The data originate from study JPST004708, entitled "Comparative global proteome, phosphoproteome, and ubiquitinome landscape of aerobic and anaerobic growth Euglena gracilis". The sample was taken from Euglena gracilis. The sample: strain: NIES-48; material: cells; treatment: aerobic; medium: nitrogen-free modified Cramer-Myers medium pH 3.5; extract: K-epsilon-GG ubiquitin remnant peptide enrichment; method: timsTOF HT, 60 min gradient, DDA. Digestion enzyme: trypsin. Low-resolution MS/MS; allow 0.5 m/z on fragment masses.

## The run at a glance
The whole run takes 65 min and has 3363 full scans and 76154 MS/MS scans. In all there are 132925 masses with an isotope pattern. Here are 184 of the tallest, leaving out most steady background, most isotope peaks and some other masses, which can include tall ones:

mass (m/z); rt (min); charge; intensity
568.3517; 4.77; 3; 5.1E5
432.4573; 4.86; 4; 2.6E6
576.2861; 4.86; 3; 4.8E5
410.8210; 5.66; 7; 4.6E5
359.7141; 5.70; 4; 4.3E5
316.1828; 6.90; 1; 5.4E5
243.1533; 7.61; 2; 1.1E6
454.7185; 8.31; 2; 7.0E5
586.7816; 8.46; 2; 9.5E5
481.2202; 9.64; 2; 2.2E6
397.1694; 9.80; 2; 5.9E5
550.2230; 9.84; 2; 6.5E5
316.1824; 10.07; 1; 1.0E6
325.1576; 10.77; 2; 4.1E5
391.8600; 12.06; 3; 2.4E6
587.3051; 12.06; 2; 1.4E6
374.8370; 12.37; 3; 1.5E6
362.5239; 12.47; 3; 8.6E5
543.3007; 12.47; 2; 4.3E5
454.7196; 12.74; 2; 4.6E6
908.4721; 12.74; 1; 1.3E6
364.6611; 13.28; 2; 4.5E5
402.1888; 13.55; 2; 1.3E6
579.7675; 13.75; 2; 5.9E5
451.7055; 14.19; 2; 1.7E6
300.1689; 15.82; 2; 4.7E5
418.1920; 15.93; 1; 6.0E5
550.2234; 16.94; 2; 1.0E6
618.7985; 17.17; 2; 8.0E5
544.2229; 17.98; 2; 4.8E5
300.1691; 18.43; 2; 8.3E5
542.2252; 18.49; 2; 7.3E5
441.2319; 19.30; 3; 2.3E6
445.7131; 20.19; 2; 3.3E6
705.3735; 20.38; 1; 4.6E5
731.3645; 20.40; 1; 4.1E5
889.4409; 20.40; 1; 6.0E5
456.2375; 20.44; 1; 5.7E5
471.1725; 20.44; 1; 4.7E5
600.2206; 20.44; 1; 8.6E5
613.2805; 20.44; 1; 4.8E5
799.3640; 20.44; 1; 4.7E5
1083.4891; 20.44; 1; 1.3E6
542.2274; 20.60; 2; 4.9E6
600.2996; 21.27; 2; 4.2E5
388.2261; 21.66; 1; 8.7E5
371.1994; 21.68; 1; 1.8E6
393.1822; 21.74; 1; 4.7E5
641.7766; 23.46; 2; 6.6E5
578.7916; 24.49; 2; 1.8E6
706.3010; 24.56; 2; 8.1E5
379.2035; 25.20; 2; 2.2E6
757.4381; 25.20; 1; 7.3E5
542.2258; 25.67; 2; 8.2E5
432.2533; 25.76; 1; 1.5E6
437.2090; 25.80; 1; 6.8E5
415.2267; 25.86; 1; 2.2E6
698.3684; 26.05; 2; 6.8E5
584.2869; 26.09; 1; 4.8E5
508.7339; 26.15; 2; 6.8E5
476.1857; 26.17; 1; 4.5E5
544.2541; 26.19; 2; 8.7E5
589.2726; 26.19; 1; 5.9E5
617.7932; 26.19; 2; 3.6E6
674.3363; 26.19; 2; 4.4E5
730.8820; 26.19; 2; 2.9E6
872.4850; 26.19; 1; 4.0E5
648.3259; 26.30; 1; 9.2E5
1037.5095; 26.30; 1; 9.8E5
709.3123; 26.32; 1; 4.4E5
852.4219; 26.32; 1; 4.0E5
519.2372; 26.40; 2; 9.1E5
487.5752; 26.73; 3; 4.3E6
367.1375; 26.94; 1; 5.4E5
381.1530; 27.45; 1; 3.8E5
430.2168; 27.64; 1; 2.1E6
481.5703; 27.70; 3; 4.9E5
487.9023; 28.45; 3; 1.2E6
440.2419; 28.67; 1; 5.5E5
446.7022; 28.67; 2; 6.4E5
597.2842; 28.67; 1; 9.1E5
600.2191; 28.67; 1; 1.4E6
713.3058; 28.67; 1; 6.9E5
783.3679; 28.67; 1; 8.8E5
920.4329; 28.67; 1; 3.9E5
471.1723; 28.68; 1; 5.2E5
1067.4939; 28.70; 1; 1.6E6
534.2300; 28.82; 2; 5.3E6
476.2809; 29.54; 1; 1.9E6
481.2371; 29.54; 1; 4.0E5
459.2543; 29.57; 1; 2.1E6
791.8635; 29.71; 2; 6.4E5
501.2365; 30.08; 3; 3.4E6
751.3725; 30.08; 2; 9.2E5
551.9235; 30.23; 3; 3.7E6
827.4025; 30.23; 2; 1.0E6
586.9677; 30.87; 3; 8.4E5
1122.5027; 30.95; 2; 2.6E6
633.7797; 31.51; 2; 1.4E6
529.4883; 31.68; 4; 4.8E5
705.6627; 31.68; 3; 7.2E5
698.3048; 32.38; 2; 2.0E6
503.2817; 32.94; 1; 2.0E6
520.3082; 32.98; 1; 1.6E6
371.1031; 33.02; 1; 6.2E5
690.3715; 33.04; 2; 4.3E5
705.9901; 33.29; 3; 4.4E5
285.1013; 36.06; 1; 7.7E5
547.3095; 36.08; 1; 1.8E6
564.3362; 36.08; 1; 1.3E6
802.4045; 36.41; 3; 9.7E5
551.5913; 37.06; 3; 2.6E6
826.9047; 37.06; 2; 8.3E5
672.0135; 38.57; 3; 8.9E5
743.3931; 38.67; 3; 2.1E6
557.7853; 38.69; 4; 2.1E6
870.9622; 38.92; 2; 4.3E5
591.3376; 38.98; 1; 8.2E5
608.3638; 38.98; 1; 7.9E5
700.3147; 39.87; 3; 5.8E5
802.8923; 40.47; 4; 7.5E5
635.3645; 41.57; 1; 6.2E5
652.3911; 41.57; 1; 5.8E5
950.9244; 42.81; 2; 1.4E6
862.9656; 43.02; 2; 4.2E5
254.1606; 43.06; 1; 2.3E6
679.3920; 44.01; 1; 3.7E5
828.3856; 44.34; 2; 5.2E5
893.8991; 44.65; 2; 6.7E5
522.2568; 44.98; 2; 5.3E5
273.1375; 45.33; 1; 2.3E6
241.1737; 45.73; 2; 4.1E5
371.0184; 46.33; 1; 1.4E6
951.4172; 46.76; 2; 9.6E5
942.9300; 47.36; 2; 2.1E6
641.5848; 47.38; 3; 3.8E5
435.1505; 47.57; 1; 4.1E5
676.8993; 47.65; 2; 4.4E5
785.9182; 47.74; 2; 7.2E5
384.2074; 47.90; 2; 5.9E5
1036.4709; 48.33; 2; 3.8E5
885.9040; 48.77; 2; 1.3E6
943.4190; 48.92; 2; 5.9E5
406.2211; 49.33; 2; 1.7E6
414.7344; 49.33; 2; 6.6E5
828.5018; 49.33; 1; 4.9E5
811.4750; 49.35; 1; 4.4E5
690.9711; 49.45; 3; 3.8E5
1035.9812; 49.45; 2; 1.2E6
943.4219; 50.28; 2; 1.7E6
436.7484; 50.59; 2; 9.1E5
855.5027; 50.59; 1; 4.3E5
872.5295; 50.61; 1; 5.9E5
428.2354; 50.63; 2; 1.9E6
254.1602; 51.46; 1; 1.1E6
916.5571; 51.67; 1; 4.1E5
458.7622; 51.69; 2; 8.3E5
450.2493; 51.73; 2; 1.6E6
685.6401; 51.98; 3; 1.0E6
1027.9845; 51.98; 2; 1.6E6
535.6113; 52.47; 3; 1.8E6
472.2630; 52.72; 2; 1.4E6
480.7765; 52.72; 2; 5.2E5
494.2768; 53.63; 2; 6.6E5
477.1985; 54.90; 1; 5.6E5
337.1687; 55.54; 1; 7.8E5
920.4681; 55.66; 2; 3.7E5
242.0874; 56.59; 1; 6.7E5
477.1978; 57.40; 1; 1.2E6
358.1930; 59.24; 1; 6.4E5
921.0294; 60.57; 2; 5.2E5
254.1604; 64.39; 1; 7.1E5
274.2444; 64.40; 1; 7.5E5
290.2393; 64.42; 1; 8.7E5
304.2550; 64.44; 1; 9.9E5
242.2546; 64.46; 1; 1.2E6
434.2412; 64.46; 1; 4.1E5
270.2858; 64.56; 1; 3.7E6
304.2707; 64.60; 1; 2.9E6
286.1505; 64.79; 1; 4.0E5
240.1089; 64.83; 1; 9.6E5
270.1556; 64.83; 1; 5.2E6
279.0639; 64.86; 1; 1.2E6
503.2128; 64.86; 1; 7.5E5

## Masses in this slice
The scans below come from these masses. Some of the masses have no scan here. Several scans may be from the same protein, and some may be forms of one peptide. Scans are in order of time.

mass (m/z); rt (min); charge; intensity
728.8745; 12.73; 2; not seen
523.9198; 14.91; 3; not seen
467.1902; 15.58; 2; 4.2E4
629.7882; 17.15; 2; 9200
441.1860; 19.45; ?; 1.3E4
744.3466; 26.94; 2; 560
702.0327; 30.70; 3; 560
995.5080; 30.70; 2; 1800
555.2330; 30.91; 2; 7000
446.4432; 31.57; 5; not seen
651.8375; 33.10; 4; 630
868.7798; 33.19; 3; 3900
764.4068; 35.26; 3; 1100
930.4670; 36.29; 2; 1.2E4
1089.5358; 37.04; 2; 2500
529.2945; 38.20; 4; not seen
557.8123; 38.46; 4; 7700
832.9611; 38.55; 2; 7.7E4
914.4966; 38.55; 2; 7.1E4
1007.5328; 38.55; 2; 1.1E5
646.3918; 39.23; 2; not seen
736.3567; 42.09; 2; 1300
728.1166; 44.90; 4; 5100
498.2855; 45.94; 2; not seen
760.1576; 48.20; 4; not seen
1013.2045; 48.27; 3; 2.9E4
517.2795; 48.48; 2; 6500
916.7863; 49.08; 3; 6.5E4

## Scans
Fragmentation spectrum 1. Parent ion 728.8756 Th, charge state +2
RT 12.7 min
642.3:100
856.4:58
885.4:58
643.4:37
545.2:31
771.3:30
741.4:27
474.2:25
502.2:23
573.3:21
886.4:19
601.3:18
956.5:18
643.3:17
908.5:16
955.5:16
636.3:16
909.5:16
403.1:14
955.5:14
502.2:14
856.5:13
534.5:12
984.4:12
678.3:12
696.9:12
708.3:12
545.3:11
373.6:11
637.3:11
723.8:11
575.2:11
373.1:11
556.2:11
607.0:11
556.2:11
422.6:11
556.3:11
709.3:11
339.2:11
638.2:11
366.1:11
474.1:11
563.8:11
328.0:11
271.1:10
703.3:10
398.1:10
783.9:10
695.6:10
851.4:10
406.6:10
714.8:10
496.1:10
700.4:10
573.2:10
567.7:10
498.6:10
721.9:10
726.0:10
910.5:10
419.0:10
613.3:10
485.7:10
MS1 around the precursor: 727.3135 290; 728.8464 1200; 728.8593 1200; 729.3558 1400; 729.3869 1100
Peptide: GESEVVDVPK(+114.04)QR
How sure: 98%
From: 40S ribosomal protein S21 (A0A7L5NXY5, Euglena gracilis)
Ions assigned:
545.2 y3
642.3 y4
741.4 y5
856.4 y6
955.5 y7
700.4 y11++
403.1 b4
502.2 b5
601.3 b6
474.2 a5
643.3 y4 13C

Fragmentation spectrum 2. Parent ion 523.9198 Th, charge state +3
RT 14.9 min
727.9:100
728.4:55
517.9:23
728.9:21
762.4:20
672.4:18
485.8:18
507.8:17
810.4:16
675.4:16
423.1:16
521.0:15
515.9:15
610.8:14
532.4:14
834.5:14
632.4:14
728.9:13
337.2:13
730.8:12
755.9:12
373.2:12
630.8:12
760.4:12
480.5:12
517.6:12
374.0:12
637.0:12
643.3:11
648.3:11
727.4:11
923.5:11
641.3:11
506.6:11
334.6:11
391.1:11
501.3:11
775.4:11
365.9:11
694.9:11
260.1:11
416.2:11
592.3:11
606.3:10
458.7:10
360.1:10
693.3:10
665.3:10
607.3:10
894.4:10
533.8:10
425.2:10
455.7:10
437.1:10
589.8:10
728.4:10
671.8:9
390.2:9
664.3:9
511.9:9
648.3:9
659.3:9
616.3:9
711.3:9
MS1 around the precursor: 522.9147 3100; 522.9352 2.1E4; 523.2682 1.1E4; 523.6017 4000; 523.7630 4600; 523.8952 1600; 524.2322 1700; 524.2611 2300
Peptide: unidentified

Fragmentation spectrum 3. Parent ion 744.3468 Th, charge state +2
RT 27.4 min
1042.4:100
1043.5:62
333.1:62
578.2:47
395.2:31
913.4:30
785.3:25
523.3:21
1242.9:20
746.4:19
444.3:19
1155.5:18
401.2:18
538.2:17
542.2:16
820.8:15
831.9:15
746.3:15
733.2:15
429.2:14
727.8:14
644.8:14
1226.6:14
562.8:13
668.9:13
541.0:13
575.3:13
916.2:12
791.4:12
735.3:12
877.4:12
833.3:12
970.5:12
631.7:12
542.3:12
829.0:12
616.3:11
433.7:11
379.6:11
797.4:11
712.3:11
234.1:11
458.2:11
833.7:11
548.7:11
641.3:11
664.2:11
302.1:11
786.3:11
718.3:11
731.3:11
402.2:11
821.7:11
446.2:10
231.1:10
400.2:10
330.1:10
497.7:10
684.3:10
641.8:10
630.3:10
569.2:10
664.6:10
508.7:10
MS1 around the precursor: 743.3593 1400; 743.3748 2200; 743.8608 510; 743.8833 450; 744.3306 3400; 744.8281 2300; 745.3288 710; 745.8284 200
Peptide: FNALEQM(+15.99)DQFTK
How sure: 99%
From: Cytochrome b559 subunit alpha (psbE, P05333, Euglena gracilis)
Ions assigned:
395.2 y3
523.3 y4
785.3 y6
913.4 y7
1042.4 y8
1155.5 y9
578.2 y9++
1226.6 y10
333.1 b3
446.2 b4
575.3 b5
231.1 y2-NH3
429.2 b4-NH3
833.3 b7-NH3
234.1 a2
735.3 precursor-H2O++
786.3 y6 13C
1043.5 y8 13C

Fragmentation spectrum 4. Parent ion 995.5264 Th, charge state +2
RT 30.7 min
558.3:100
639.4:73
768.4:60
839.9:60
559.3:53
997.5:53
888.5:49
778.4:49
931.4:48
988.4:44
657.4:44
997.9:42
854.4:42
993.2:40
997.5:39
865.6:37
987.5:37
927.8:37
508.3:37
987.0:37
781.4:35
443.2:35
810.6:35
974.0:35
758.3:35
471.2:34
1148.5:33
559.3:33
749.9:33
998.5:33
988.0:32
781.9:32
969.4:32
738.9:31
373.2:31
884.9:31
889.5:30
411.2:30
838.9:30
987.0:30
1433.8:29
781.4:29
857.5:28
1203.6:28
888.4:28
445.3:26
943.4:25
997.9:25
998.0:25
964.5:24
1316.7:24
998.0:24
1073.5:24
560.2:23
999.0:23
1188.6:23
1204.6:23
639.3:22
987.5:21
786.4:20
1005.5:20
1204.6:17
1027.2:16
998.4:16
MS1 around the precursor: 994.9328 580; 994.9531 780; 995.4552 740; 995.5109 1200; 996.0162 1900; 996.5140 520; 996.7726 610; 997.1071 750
Peptide: TITLEVESNDTIDNVKAK
How sure: 99%
From: Ubiquitin-ribosomal protein eL40 fusion protein (A0A7L5NVQ0, Euglena gracilis)
Ions assigned:
445.3 y4
888.5 y8
1204.6 y11
781.4 y14++
558.3 b5
657.4 b6
786.4 b7
987.5 b9
1203.6 b11
1316.7 b12
411.2 b4-H2O
639.4 b6-H2O
768.4 b7-H2O
969.4 b9-H2O
889.5 y8 13C

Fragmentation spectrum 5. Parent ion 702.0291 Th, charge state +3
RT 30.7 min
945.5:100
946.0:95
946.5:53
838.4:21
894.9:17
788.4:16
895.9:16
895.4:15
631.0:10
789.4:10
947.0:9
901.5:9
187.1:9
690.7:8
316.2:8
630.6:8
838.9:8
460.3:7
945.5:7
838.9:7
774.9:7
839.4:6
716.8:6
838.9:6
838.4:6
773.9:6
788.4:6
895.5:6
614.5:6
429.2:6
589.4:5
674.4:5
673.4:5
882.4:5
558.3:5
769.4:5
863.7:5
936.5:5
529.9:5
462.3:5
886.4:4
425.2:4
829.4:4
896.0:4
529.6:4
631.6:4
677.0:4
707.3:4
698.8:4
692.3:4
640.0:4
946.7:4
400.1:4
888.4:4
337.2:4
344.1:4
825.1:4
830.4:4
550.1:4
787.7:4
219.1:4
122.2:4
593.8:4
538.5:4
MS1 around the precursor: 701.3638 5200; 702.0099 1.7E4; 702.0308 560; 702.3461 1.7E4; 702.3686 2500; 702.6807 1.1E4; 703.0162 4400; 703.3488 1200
Peptide: TITLEVESNDTIDNVKAK(+114.04)
How sure: 70%
Also possible: TITLEVESNDTIDNVK(+114.04)AK (15%)
The site of the modification is ambiguous.
From: Ubiquitin-ribosomal protein eL40 fusion protein (A0A7L5NVQ0, Euglena gracilis)
Ions assigned (first sequence):
460.3 y3
673.4 y5
788.4 y6
901.5 y7
838.4 y14++
894.9 y15++
945.5 y16++
631.0 y16+++
316.2 b3
429.2 b4
558.3 b5
187.1 a2
789.4 y6 13C

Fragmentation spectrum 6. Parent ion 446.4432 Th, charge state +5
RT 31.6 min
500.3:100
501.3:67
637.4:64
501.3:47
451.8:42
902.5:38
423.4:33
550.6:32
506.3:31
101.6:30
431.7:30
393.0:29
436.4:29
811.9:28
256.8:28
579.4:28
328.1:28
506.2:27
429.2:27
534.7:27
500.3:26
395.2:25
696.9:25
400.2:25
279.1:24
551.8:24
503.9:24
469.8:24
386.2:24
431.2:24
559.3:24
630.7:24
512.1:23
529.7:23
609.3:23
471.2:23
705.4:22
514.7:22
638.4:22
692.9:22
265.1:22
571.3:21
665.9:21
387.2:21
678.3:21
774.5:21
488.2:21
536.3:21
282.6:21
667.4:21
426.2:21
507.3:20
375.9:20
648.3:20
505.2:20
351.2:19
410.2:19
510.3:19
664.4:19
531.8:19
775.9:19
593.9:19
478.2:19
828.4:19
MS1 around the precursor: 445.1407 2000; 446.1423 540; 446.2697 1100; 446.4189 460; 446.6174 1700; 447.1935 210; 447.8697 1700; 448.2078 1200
Peptide: TLADYNIQK(+114.04)ESTLHLVLR
How sure: 90%
From: Ubiquitin-ribosomal protein eL40 fusion protein (A0A7L5NVQ0, Euglena gracilis)
Ions assigned:
500.3 y4
637.4 y5
375.9 y6++
534.7 y9++
775.9 y12++
678.3 b6
638.4 y5 13C

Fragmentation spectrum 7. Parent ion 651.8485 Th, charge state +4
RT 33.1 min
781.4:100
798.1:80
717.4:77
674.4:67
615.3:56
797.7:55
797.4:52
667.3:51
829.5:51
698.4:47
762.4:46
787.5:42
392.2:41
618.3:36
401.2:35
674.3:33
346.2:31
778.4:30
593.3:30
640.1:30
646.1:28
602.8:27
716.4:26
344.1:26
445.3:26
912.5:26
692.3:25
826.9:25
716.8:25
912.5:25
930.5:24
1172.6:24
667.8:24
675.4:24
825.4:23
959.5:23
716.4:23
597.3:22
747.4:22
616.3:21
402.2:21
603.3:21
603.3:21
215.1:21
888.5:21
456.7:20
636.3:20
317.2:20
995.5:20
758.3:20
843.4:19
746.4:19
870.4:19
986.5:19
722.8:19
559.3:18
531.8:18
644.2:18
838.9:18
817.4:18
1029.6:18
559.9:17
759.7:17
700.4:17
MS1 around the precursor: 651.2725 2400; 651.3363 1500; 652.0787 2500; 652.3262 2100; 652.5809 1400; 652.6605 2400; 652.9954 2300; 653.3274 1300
Compared with scan 4, this peptide measures about 614.33 Da heavier. Recurring here: scan 4's y4, y8 and y14++. Shifted by that mass: scan 4's b5 to 1172.6 (b10 here).
Peptide: TLTGK(+114.04)TITLEVESNDTIDNVKAK
How sure: 99%
From: Ubiquitin-ribosomal protein eL40 fusion protein (A0A7L5NVQ0, Euglena gracilis)
Ions assigned:
346.2 y3
445.3 y4
559.3 y5
674.4 y6
787.5 y7
888.5 y8
602.8 y11++
667.3 y12++
717.4 y13++
781.4 y14++
995.5 y18++
797.7 y21+++
215.1 b2
615.3 b5
716.4 b6
829.5 b7
930.5 b8
1172.6 b10
636.3 b11++
870.4 y8-H2O
597.3 b5-H2O
698.4 b6-H2O
912.5 b8-H2O
986.5 y9-NH3 or y18-H2O++
616.3 b5 13C
675.4 y6 13C

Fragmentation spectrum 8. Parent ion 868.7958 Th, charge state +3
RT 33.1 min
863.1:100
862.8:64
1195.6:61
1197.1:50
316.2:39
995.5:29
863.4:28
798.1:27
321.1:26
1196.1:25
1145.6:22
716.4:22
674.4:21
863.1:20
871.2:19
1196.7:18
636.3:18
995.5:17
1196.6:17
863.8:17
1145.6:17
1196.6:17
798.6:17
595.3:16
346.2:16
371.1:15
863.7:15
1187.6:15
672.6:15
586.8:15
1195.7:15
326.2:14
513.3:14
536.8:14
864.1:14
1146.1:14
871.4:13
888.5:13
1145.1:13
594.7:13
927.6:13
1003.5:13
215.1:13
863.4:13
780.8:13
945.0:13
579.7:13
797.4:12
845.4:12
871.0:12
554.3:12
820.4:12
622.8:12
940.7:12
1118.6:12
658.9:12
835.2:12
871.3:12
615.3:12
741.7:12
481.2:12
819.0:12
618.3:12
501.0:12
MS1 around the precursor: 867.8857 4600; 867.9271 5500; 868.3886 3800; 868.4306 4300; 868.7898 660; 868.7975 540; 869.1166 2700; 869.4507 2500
Same neutral mass as scan 7, at another charge and at about the same time. Recurring here: scan 7's b2, b5, b6, b11++, y3, y6 and y18++.
Peptide: TLTGK(+114.04)TITLEVESNDTIDNVKAK
How sure: 90%
From: Ubiquitin-ribosomal protein eL40 fusion protein (A0A7L5NVQ0, Euglena gracilis)
Ions assigned:
346.2 y3
674.4 y6
1003.5 y9
945.0 y17++
995.5 y18++
1145.1 y20++
1195.6 y21++
215.1 b2
316.2 b3
615.3 b5
716.4 b6
636.3 b11++
871.4 y8-NH3
586.8 b10++ or y16-H2O+++
888.5 y8 or y16++
863.1 precursor-H2O+++

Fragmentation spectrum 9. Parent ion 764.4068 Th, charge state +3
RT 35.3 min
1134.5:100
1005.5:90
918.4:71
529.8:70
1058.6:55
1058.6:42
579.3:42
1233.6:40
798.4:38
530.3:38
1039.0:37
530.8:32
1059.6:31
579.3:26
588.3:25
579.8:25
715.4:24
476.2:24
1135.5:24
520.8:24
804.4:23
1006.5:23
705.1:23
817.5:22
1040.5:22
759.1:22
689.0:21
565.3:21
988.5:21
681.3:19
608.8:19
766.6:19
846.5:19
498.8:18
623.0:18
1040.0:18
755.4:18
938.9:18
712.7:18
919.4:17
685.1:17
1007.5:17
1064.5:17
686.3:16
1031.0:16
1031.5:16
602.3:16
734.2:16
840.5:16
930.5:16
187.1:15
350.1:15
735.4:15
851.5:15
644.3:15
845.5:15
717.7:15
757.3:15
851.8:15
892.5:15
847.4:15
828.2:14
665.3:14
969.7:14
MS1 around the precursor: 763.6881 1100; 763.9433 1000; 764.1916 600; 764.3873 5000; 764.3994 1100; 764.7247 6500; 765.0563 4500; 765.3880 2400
Peptide: TLTGKTITLEVESNDTIDNVK
How sure: 99%
From: Ubiquitin-ribosomal protein eL40 fusion protein (A0A7L5NVQ0, Euglena gracilis)
Ions assigned:
588.3 y5
804.4 y7
918.4 y8
1005.5 y9
1134.5 y10
1233.6 y11
845.5 y15++
1039.0 y19++
602.3 b6
715.4 b7
1058.6 b10
529.8 b10++
579.3 b11++
644.3 b12++
798.4 b8-H2O
520.8 b10-H2O++
187.1 a2
988.5 y18++ or y9-NH3
919.4 y8 13C
1006.5 y9 13C
1059.6 b10 13C
1135.5 y10 13C

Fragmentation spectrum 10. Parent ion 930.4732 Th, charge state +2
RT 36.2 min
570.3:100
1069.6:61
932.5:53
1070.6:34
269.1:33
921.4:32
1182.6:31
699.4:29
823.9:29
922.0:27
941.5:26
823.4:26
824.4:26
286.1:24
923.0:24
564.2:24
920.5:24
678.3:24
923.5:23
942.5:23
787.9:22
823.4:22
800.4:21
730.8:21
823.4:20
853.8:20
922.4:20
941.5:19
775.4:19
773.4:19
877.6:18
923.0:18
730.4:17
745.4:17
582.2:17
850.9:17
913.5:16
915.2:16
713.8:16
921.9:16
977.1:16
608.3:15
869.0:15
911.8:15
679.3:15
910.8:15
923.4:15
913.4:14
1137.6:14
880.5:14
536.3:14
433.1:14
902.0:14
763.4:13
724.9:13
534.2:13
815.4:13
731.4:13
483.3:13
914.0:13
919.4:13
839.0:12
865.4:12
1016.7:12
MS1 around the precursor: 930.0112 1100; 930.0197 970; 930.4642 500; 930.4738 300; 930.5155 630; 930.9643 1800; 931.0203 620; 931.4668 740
Peptide: TLADYNIQK(+114.04)ESTLHL
How sure: 99%
From: Ubiquitin-ribosomal protein eL40 fusion protein (A0A7L5NVQ0, Euglena gracilis)
Ions assigned:
269.1 y2
483.3 y4
570.3 y5
699.4 y6
941.5 y7
1069.6 y8
1182.6 y9
730.4 y11++
823.4 y13++
286.1 b3
564.2 b5
678.3 b6
919.4 b8
923.5 y7-H2O
773.4 b7-H2O
536.3 a5
921.4 precursor-H2O++
1070.6 y8 13C

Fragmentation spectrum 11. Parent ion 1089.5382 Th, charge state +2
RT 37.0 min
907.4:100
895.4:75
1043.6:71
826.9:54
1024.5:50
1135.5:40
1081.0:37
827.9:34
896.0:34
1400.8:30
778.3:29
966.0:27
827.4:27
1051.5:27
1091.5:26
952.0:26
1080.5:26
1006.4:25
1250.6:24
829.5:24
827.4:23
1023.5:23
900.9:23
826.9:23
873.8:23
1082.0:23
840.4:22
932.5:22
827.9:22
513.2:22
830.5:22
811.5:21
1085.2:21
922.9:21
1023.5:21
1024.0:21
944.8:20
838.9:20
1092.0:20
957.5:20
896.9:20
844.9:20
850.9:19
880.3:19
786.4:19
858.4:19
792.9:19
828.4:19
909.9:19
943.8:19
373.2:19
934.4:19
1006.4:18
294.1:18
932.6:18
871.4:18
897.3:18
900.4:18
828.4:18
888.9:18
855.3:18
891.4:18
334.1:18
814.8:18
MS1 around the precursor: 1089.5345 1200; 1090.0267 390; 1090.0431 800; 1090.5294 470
Peptide: TLTGK(+114.04)TITLEVESNDTIDN
How sure: 99%
From: Ubiquitin-ribosomal protein eL40 fusion protein (A0A7L5NVQ0, Euglena gracilis)
Ions assigned:
778.3 y7
907.4 y8
1006.4 y9
1135.5 y10
373.2 b4
829.5 b7
1043.6 b9
1400.8 b12
811.5 b7-H2O
1080.5 precursor-H2O++

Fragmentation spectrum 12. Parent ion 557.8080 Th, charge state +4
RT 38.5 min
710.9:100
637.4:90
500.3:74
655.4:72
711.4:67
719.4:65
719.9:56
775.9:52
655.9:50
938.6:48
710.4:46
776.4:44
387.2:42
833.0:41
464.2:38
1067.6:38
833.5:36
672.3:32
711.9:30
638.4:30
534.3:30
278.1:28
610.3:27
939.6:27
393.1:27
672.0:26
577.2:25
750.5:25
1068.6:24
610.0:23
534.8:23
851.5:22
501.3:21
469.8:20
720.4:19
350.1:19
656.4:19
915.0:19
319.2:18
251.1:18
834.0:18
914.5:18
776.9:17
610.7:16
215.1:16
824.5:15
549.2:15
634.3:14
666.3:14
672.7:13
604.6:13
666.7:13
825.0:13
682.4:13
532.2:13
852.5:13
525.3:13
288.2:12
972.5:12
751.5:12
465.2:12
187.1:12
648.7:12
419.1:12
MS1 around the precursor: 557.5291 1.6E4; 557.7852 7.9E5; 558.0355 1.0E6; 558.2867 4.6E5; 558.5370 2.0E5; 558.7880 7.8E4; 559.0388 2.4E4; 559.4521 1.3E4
The same neutral mass as scan 6, at another charge, but 7 min later. The peaks in common include scan 6's y4, y5, y9++ and y12++.
Peptide: TLADYNIQK(+114.04)ESTLHLVLR
How sure: 99%
From: Ubiquitin-ribosomal protein eL40 fusion protein (A0A7L5NVQ0, Euglena gracilis)
Ions assigned:
288.2 y2
387.2 y3
500.3 y4
637.4 y5
319.2 y5++
750.5 y6
851.5 y7
938.6 y8
469.8 y8++
1067.6 y9
534.3 y9++
655.4 y10++
719.4 y11++
775.9 y12++
833.0 y13++
915.0 y14++
610.3 y14+++
972.5 y15++
648.7 y15+++
672.3 y16+++
215.1 b2
187.1 a2
501.3 y4 13C
638.4 y5 13C
751.5 y6 13C
852.5 y7 13C
939.6 y8 13C
1068.6 y9 13C

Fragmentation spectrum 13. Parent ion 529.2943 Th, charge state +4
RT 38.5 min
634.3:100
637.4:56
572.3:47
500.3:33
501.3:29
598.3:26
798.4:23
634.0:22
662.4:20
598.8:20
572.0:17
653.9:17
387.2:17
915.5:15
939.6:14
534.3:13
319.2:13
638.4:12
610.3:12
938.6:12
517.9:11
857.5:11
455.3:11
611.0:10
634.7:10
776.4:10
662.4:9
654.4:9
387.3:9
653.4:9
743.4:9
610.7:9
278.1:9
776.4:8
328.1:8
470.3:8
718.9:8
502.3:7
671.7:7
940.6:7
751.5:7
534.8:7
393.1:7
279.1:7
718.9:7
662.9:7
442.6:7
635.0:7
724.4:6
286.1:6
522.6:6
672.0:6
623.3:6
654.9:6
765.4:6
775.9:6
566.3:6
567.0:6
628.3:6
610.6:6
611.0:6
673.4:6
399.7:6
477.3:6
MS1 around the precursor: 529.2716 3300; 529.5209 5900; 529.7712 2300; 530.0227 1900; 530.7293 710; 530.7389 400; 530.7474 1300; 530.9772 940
Against scan 6, this peptide measures about 114.03 Da lighter. Shared peaks include that scan's y4, y5 and y9++. Shifted by that mass, divided by the ion's charge: scan 6's y6++ to 319.2 (y5++ here), y12++ to 718.9.
Peptide: TLADYNIQKESTLHLVLR
How sure: 99%
From: Ubiquitin-ribosomal protein eL40 fusion protein (A0A7L5NVQ0, Euglena gracilis)
Ions assigned:
387.2 y3
500.3 y4
637.4 y5
319.2 y5++
938.6 y8
534.3 y9++
598.3 y10++
662.4 y11++
718.9 y12++
776.4 y13++
517.9 y13+++
857.5 y14++
572.3 y14+++
915.5 y15++
610.7 y15+++
634.3 y16+++
286.1 b3
638.4 y5 13C

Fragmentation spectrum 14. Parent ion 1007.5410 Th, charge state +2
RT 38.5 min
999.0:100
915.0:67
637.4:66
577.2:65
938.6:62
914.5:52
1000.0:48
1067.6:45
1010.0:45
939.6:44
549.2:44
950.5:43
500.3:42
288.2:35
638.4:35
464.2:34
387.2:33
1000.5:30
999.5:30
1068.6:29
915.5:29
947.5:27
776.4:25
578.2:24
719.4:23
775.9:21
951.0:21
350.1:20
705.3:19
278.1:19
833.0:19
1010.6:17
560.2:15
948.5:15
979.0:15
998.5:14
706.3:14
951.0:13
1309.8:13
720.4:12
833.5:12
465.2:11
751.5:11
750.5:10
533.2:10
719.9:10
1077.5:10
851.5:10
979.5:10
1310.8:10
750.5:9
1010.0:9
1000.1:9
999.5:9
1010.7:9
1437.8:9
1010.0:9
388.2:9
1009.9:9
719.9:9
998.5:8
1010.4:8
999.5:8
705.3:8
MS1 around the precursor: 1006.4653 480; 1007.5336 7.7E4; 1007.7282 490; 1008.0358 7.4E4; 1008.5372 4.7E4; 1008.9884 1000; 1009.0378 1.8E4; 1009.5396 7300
Relative to scan 6, this peptide measures about 214.11 Da lighter. The peaks in common include that scan's y4, y5 and y12++. Moved by the same mass: that scan's b6 to 464.2 (b4 here).
Peptide: ADYNIQK(+114.04)ESTLHLVLR
How sure: 99%
From: Ubiquitin-ribosomal protein eL40 fusion protein (A0A7L5NVQ0, Euglena gracilis)
Ions assigned:
288.2 y2
387.2 y3
500.3 y4
637.4 y5
750.5 y6
851.5 y7
938.6 y8
1067.6 y9
1309.8 y10
1437.8 y11
719.4 y11++
775.9 y12++
833.0 y13++
915.0 y14++
350.1 b3
464.2 b4
577.2 b5
705.3 b6
947.5 b7
560.2 b5-NH3
549.2 a5
998.5 precursor-H2O++
388.2 y3 13C
465.2 b4 13C
578.2 b5 13C
638.4 y5 13C
939.6 y8 13C
948.5 b7 13C
1068.6 y9 13C
1310.8 y10 13C

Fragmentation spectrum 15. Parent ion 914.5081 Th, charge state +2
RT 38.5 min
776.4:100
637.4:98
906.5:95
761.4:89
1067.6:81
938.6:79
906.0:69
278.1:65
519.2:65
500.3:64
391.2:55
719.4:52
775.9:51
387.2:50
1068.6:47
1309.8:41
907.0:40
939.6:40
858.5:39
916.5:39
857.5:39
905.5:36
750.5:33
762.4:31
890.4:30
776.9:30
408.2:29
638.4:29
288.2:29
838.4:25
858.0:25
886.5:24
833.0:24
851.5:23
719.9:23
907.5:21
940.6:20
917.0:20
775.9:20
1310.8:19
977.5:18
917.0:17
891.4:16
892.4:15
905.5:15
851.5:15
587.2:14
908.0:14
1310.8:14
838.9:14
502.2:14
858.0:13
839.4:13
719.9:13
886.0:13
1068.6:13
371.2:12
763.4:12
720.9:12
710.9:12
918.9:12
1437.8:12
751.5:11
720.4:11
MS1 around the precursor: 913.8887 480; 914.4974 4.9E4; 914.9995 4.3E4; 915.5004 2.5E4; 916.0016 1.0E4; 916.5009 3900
Against scan 14, the neutral mass is about 186.07 Da lighter. The two peak together, so the shorter may have broken off the longer in the ion source. Shared peaks include that scan's y7, y8, y9, y10, y11, y11++, y12++ and y13++. Moved by the same mass: scan 14's b4 to 278.1 (b2 here), b5 to 391.2 (b3 here), b6 to 519.2 (b4 here), b7 to 761.4 (b5 here).
Peptide: YNIQK(+114.04)ESTLHLVLR
How sure: 99%
From: Ubiquitin-ribosomal protein eL40 fusion protein (A0A7L5NVQ0, Euglena gracilis)
Ions assigned:
288.2 y2
387.2 y3
500.3 y4
637.4 y5
750.5 y6
851.5 y7
938.6 y8
1067.6 y9
1309.8 y10
1437.8 y11
719.4 y11++
776.4 y12++
833.0 y13++
278.1 b2
391.2 b3
519.2 b4
761.4 b5
890.4 b6
977.5 b7
502.2 b4-NH3
905.5 precursor-H2O++
906.5 precursor-NH3++
638.4 y5 13C
751.5 y6 13C
762.4 b5 13C
891.4 b6 13C
939.6 y8 13C
1068.6 y9 13C
1310.8 y10 13C

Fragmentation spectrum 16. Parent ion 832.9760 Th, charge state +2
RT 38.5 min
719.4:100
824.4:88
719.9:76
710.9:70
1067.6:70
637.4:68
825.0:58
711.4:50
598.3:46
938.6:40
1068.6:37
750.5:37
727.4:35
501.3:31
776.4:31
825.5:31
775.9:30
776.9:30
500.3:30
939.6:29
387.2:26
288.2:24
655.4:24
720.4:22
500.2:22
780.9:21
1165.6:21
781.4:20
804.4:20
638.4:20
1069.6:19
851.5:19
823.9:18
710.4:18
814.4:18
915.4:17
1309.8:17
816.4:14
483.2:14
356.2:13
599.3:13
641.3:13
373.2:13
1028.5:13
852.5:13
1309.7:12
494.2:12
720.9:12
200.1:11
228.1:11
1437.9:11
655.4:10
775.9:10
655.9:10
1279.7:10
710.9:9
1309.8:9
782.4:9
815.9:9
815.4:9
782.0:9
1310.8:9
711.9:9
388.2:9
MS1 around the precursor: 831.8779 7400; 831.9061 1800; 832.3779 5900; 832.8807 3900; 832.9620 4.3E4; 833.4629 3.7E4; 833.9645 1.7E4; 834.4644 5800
Relative to scan 15, the neutral mass is about 163.06 Da lighter. The two peak together, so the shorter may have broken off the longer in the ion source. Shared peaks include that scan's y6, y7, y8, y9, y10, y11, y11++ and y12++. Shifted by that mass: that scan's b3 to 228.1 (b2 here), b4 to 356.2 (b3 here), b5 to 598.3 (b4 here), b6 to 727.4 (b5 here), b7 to 814.4 (b6 here).
Peptide: NIQK(+114.04)ESTLHLVLR
How sure: 99%
From: Ubiquitin-ribosomal protein eL40 fusion protein (A0A7L5NVQ0, Euglena gracilis)
Ions assigned:
288.2 y2
387.2 y3
500.3 y4
637.4 y5
750.5 y6
851.5 y7
938.6 y8
1067.6 y9
1309.8 y10
655.4 y10++
1437.9 y11
719.4 y11++
776.4 y12++
228.1 b2
356.2 b3
598.3 b4
727.4 b5
814.4 b6
915.4 b7
1028.5 b8
1165.6 b9
200.1 a2
710.4 b5-NH3 or y11-H2O++
823.9 precursor-H2O++
825.0 precursor-NH3++
388.2 y3 13C
599.3 b4 13C
638.4 y5 13C
815.4 b6 13C
852.5 y7 13C
939.6 y8 13C
1068.6 y9 13C

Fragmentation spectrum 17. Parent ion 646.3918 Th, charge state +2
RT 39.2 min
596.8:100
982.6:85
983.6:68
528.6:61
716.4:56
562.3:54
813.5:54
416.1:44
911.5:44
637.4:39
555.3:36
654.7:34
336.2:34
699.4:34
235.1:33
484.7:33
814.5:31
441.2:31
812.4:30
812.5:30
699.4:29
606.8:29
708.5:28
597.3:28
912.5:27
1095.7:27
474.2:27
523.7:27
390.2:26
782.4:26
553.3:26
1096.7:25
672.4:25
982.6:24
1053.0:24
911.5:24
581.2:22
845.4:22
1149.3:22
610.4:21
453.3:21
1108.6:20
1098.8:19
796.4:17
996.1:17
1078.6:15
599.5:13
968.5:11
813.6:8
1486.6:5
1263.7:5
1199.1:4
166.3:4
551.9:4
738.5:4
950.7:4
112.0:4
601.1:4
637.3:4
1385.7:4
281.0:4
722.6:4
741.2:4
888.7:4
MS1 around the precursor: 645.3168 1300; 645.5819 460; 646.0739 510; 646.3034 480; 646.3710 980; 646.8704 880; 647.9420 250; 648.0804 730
Peptide: VPLAVLKFYK(+114.04)
How sure: 60%
Also possible: something else (40%)
From: Ubiquitin-ribosomal protein eL40 fusion protein (A0A7L5NVQ0, Euglena gracilis), if the peptide is right
Ions assigned:
699.4 y4
812.4 y5
911.5 y6
982.6 y7
1095.7 y8
596.8 y9++
553.3 y3-H2O
1078.6 y8-NH3
637.4 precursor-H2O++
912.5 y6 13C
983.6 y7 13C

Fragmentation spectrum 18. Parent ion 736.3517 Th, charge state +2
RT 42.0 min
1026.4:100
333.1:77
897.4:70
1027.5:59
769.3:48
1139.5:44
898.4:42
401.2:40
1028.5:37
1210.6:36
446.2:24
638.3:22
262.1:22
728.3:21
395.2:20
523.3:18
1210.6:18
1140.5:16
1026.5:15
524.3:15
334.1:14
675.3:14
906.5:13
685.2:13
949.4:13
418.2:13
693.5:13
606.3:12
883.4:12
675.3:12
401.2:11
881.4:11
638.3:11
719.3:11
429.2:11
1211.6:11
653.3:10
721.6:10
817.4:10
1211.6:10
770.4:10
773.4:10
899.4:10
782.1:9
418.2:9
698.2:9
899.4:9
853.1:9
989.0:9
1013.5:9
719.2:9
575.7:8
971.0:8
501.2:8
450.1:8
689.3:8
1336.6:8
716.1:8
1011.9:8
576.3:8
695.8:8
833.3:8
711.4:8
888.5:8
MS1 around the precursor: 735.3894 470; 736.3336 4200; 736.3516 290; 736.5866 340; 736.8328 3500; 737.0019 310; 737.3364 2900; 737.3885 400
Compared with scan 3, the neutral mass is about 15.99 Da lighter. The peaks in common include that scan's b3, b4, y3 and y4. Moved by the same mass: scan 3's y6 to 769.3, y7 to 897.4, y8 to 1026.4, y9 to 1139.5, y10 to 1210.6.
Peptide: FNALEQMDQFTK
How sure: 99%
From: Cytochrome b559 subunit alpha (psbE, P05333, Euglena gracilis)
Ions assigned:
395.2 y3
523.3 y4
638.3 y5
769.3 y6
897.4 y7
1026.4 y8
1139.5 y9
1210.6 y10
262.1 b2
333.1 b3
446.2 b4
949.4 b8
429.2 b4-NH3
685.2 b6-H2O
817.4 b7-NH3
418.2 a4
675.3 a6
770.4 y6 13C
898.4 y7 13C
1140.5 y9 13C
1211.6 y10 13C

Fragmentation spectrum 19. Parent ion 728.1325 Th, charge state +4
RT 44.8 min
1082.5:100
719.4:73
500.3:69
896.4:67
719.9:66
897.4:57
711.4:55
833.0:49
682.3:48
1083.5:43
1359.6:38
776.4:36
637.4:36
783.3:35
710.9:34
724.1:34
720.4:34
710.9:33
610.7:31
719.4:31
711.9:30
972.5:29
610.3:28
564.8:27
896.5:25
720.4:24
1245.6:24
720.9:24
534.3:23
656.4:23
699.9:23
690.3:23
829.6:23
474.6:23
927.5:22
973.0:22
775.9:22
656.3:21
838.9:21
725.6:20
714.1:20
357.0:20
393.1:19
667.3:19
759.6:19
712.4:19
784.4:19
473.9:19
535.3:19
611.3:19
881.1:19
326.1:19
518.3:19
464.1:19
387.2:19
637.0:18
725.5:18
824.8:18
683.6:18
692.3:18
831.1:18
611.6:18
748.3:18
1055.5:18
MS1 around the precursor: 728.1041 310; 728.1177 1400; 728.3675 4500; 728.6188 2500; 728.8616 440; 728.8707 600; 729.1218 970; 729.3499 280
Against scan 12, the neutral mass is about 681.30 Da heavier. Recurring here: that scan's y3, y4, y5, y9++, y11++, y13++ and y14+++. Moved by the same mass: that scan's b2 to 896.4 (b8 here).
Peptide: (-17.03)-QLEDGRTLADYNIQK(+114.04)ESTLHLVLR
How sure: 99%
From: Ubiquitin-ribosomal protein eL40 fusion protein (A0A7L5NVQ0, Euglena gracilis)
Ions assigned:
387.2 y3
500.3 y4
637.4 y5
534.3 y9++
719.4 y11++
776.4 y12++
833.0 y13++
610.3 y14+++
682.3 b6
783.3 b7
896.4 b8
1082.5 b10
1245.6 b11
1359.6 b12
326.1 a3
784.4 b7 13C
1083.5 b10 13C

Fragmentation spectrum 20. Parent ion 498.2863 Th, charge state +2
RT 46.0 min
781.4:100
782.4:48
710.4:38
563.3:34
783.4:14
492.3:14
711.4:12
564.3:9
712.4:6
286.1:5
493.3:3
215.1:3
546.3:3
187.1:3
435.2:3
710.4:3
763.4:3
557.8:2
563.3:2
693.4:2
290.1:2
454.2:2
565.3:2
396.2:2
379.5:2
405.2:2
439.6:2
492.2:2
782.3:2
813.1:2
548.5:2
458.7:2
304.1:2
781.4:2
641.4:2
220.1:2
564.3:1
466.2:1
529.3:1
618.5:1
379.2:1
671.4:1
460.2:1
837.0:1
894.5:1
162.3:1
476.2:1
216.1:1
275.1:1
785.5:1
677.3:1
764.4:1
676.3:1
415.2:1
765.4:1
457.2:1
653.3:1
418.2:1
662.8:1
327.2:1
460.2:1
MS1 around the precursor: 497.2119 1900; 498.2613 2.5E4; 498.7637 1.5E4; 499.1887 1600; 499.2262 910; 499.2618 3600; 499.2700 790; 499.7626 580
Peptide: TIAFAGFLR
How sure: 90%
From: 40S ribosomal protein S21 (A0A7L5NXY5, Euglena gracilis)
Ions assigned:
435.2 y3
492.3 y4
563.3 y5
710.4 y6
781.4 y7
215.1 b2
286.1 b3
546.3 y5-NH3
693.4 y6-NH3
763.4 y7-H2O
187.1 a2
493.3 y4 13C

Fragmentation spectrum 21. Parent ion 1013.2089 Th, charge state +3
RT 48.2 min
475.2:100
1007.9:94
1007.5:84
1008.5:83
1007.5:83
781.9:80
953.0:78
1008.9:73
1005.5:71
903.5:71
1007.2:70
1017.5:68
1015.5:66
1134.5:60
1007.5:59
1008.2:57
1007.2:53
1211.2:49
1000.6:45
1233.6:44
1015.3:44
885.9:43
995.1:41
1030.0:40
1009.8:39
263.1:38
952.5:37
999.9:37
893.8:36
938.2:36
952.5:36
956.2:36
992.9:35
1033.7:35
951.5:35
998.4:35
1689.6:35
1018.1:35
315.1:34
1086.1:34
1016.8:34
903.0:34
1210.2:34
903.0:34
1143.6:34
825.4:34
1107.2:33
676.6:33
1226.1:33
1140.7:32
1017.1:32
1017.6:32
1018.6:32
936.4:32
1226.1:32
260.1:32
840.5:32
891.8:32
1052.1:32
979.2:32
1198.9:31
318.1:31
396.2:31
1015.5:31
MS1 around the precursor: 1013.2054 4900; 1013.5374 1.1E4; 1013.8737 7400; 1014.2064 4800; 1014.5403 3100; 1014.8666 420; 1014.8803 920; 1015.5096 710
Relative to scan 9, this peptide measures about 746.41 Da heavier. Recurring here: that scan's y9, y10 and y11. Shifted by that mass, divided by the ion's charge: that scan's b12++ to 1017.5 (b18++ here).
Peptide: MQIFVKTLTGKTITLEVESNDTIDNVK
How sure: 90%
From: Ubiquitin-ribosomal protein eL40 fusion protein (A0A7L5NVQ0, Euglena gracilis)
Ions assigned:
475.2 y4
1005.5 y9
1134.5 y10
1233.6 y11
1210.2 y22++
260.1 b2
781.9 b14++
903.5 b16++
953.0 b17++
1017.5 b18++
1226.1 b22++
1007.5 precursor-H2O+++

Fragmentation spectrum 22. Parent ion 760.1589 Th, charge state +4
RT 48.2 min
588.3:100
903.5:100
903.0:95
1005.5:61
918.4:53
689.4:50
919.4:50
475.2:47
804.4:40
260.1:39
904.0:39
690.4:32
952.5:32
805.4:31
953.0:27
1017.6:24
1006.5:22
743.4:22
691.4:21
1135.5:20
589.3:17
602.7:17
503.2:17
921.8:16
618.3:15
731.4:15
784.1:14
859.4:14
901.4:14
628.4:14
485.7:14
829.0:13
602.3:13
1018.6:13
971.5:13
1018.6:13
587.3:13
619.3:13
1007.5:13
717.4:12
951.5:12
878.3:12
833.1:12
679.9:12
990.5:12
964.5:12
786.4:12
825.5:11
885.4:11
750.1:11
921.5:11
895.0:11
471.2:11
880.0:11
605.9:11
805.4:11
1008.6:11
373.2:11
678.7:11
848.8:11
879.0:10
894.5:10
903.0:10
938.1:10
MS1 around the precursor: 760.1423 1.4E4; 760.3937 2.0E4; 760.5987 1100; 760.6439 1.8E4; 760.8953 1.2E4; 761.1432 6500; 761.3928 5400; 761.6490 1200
Same neutral mass as scan 21, at another charge and at about the same time. Shared peaks include scan 21's b2, b16++, b18++, y4 and y9.
Peptide: MQIFVKTLTGKTITLEVESNDTIDNVK
How sure: 99%
From: Ubiquitin-ribosomal protein eL40 fusion protein (A0A7L5NVQ0, Euglena gracilis)
Ions assigned:
475.2 y4
588.3 y5
689.4 y6
804.4 y7
918.4 y8
1005.5 y9
260.1 b2
373.2 b3
731.4 b13++
903.5 b16++
952.5 b17++
1017.6 b18++
786.4 y7-H2O
901.4 y8-NH3
503.2 b4-NH3 or y9++
589.3 y5 13C
1006.5 y9 13C

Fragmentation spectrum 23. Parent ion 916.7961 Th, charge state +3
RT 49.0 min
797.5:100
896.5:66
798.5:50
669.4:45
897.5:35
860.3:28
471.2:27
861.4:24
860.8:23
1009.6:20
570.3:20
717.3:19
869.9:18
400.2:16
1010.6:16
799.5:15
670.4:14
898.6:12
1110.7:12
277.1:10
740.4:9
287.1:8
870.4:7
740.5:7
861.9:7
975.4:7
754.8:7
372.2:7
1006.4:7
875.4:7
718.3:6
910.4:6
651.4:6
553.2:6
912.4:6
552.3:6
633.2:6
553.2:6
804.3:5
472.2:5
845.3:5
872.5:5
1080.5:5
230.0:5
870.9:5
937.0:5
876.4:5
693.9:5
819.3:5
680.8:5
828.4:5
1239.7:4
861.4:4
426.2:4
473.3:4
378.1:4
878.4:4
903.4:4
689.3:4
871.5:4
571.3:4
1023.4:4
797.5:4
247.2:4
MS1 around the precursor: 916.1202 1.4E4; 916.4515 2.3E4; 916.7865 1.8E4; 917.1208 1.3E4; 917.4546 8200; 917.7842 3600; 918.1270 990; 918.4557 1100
Peptide: no peptide assigned

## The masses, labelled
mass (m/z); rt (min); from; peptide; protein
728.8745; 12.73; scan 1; GESEVVDVPK(+114.04)QR; 40S ribosomal protein S21 (A0A7L5NXY5)
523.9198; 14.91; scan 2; unassigned; -
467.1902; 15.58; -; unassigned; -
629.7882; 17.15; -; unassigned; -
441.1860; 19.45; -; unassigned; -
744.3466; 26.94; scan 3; FNALEQM(+15.99)DQFTK; psbE
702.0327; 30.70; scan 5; TITLEVESNDTIDNVKAK(+114.04) (site uncertain); Ubiquitin-ribosomal protein eL40 fusion protein (A0A7L5NVQ0)
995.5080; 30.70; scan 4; TITLEVESNDTIDNVKAK; Ubiquitin-ribosomal protein eL40 fusion protein (A0A7L5NVQ0)
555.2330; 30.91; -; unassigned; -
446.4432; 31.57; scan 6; TLADYNIQK(+114.04)ESTLHLVLR; Ubiquitin-ribosomal protein eL40 fusion protein (A0A7L5NVQ0)
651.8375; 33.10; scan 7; TLTGK(+114.04)TITLEVESNDTIDNVKAK; Ubiquitin-ribosomal protein eL40 fusion protein (A0A7L5NVQ0)
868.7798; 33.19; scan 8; TLTGK(+114.04)TITLEVESNDTIDNVKAK; Ubiquitin-ribosomal protein eL40 fusion protein (A0A7L5NVQ0)
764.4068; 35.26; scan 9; TLTGKTITLEVESNDTIDNVK; Ubiquitin-ribosomal protein eL40 fusion protein (A0A7L5NVQ0)
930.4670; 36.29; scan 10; TLADYNIQK(+114.04)ESTLHL; Ubiquitin-ribosomal protein eL40 fusion protein (A0A7L5NVQ0)
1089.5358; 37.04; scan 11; TLTGK(+114.04)TITLEVESNDTIDN; Ubiquitin-ribosomal protein eL40 fusion protein (A0A7L5NVQ0)
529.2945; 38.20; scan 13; TLADYNIQKESTLHLVLR; Ubiquitin-ribosomal protein eL40 fusion protein (A0A7L5NVQ0)
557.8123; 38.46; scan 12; TLADYNIQK(+114.04)ESTLHLVLR; Ubiquitin-ribosomal protein eL40 fusion protein (A0A7L5NVQ0)
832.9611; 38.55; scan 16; NIQK(+114.04)ESTLHLVLR; Ubiquitin-ribosomal protein eL40 fusion protein (A0A7L5NVQ0)
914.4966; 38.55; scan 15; YNIQK(+114.04)ESTLHLVLR; Ubiquitin-ribosomal protein eL40 fusion protein (A0A7L5NVQ0)
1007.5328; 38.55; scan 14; ADYNIQK(+114.04)ESTLHLVLR; Ubiquitin-ribosomal protein eL40 fusion protein (A0A7L5NVQ0)
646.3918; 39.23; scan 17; VPLAVLKFYK(+114.04) (uncertain); Ubiquitin-ribosomal protein eL40 fusion protein (A0A7L5NVQ0), if the peptide is right
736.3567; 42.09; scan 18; FNALEQMDQFTK; psbE
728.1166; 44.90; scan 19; (-17.03)-QLEDGRTLADYNIQK(+114.04)ESTLHLVLR; Ubiquitin-ribosomal protein eL40 fusion protein (A0A7L5NVQ0)
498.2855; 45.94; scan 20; TIAFAGFLR; 40S ribosomal protein S21 (A0A7L5NXY5)
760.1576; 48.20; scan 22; MQIFVKTLTGKTITLEVESNDTIDNVK; Ubiquitin-ribosomal protein eL40 fusion protein (A0A7L5NVQ0)
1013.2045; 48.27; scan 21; MQIFVKTLTGKTITLEVESNDTIDNVK; Ubiquitin-ribosomal protein eL40 fusion protein (A0A7L5NVQ0)
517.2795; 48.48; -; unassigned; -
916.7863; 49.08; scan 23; unassigned; -

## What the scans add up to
- Scans 1 and 20: 2 peptides of 40S ribosomal protein S21 (A0A7L5NXY5, Euglena gracilis). These scans cover residues 51-59 and 82-93 of its 96 residues.
- Scans 4, 5, 6, 7, 8, 9, 10, 11, 12, 13, 14, 15, 16, 19, 21 and 22: 11 peptides of Ubiquitin-ribosomal protein eL40 fusion protein (A0A7L5NVQ0, Euglena gracilis). These scans cover residues 1-29 and 49-72 of its 157 residues. Scan 17 may belong here too.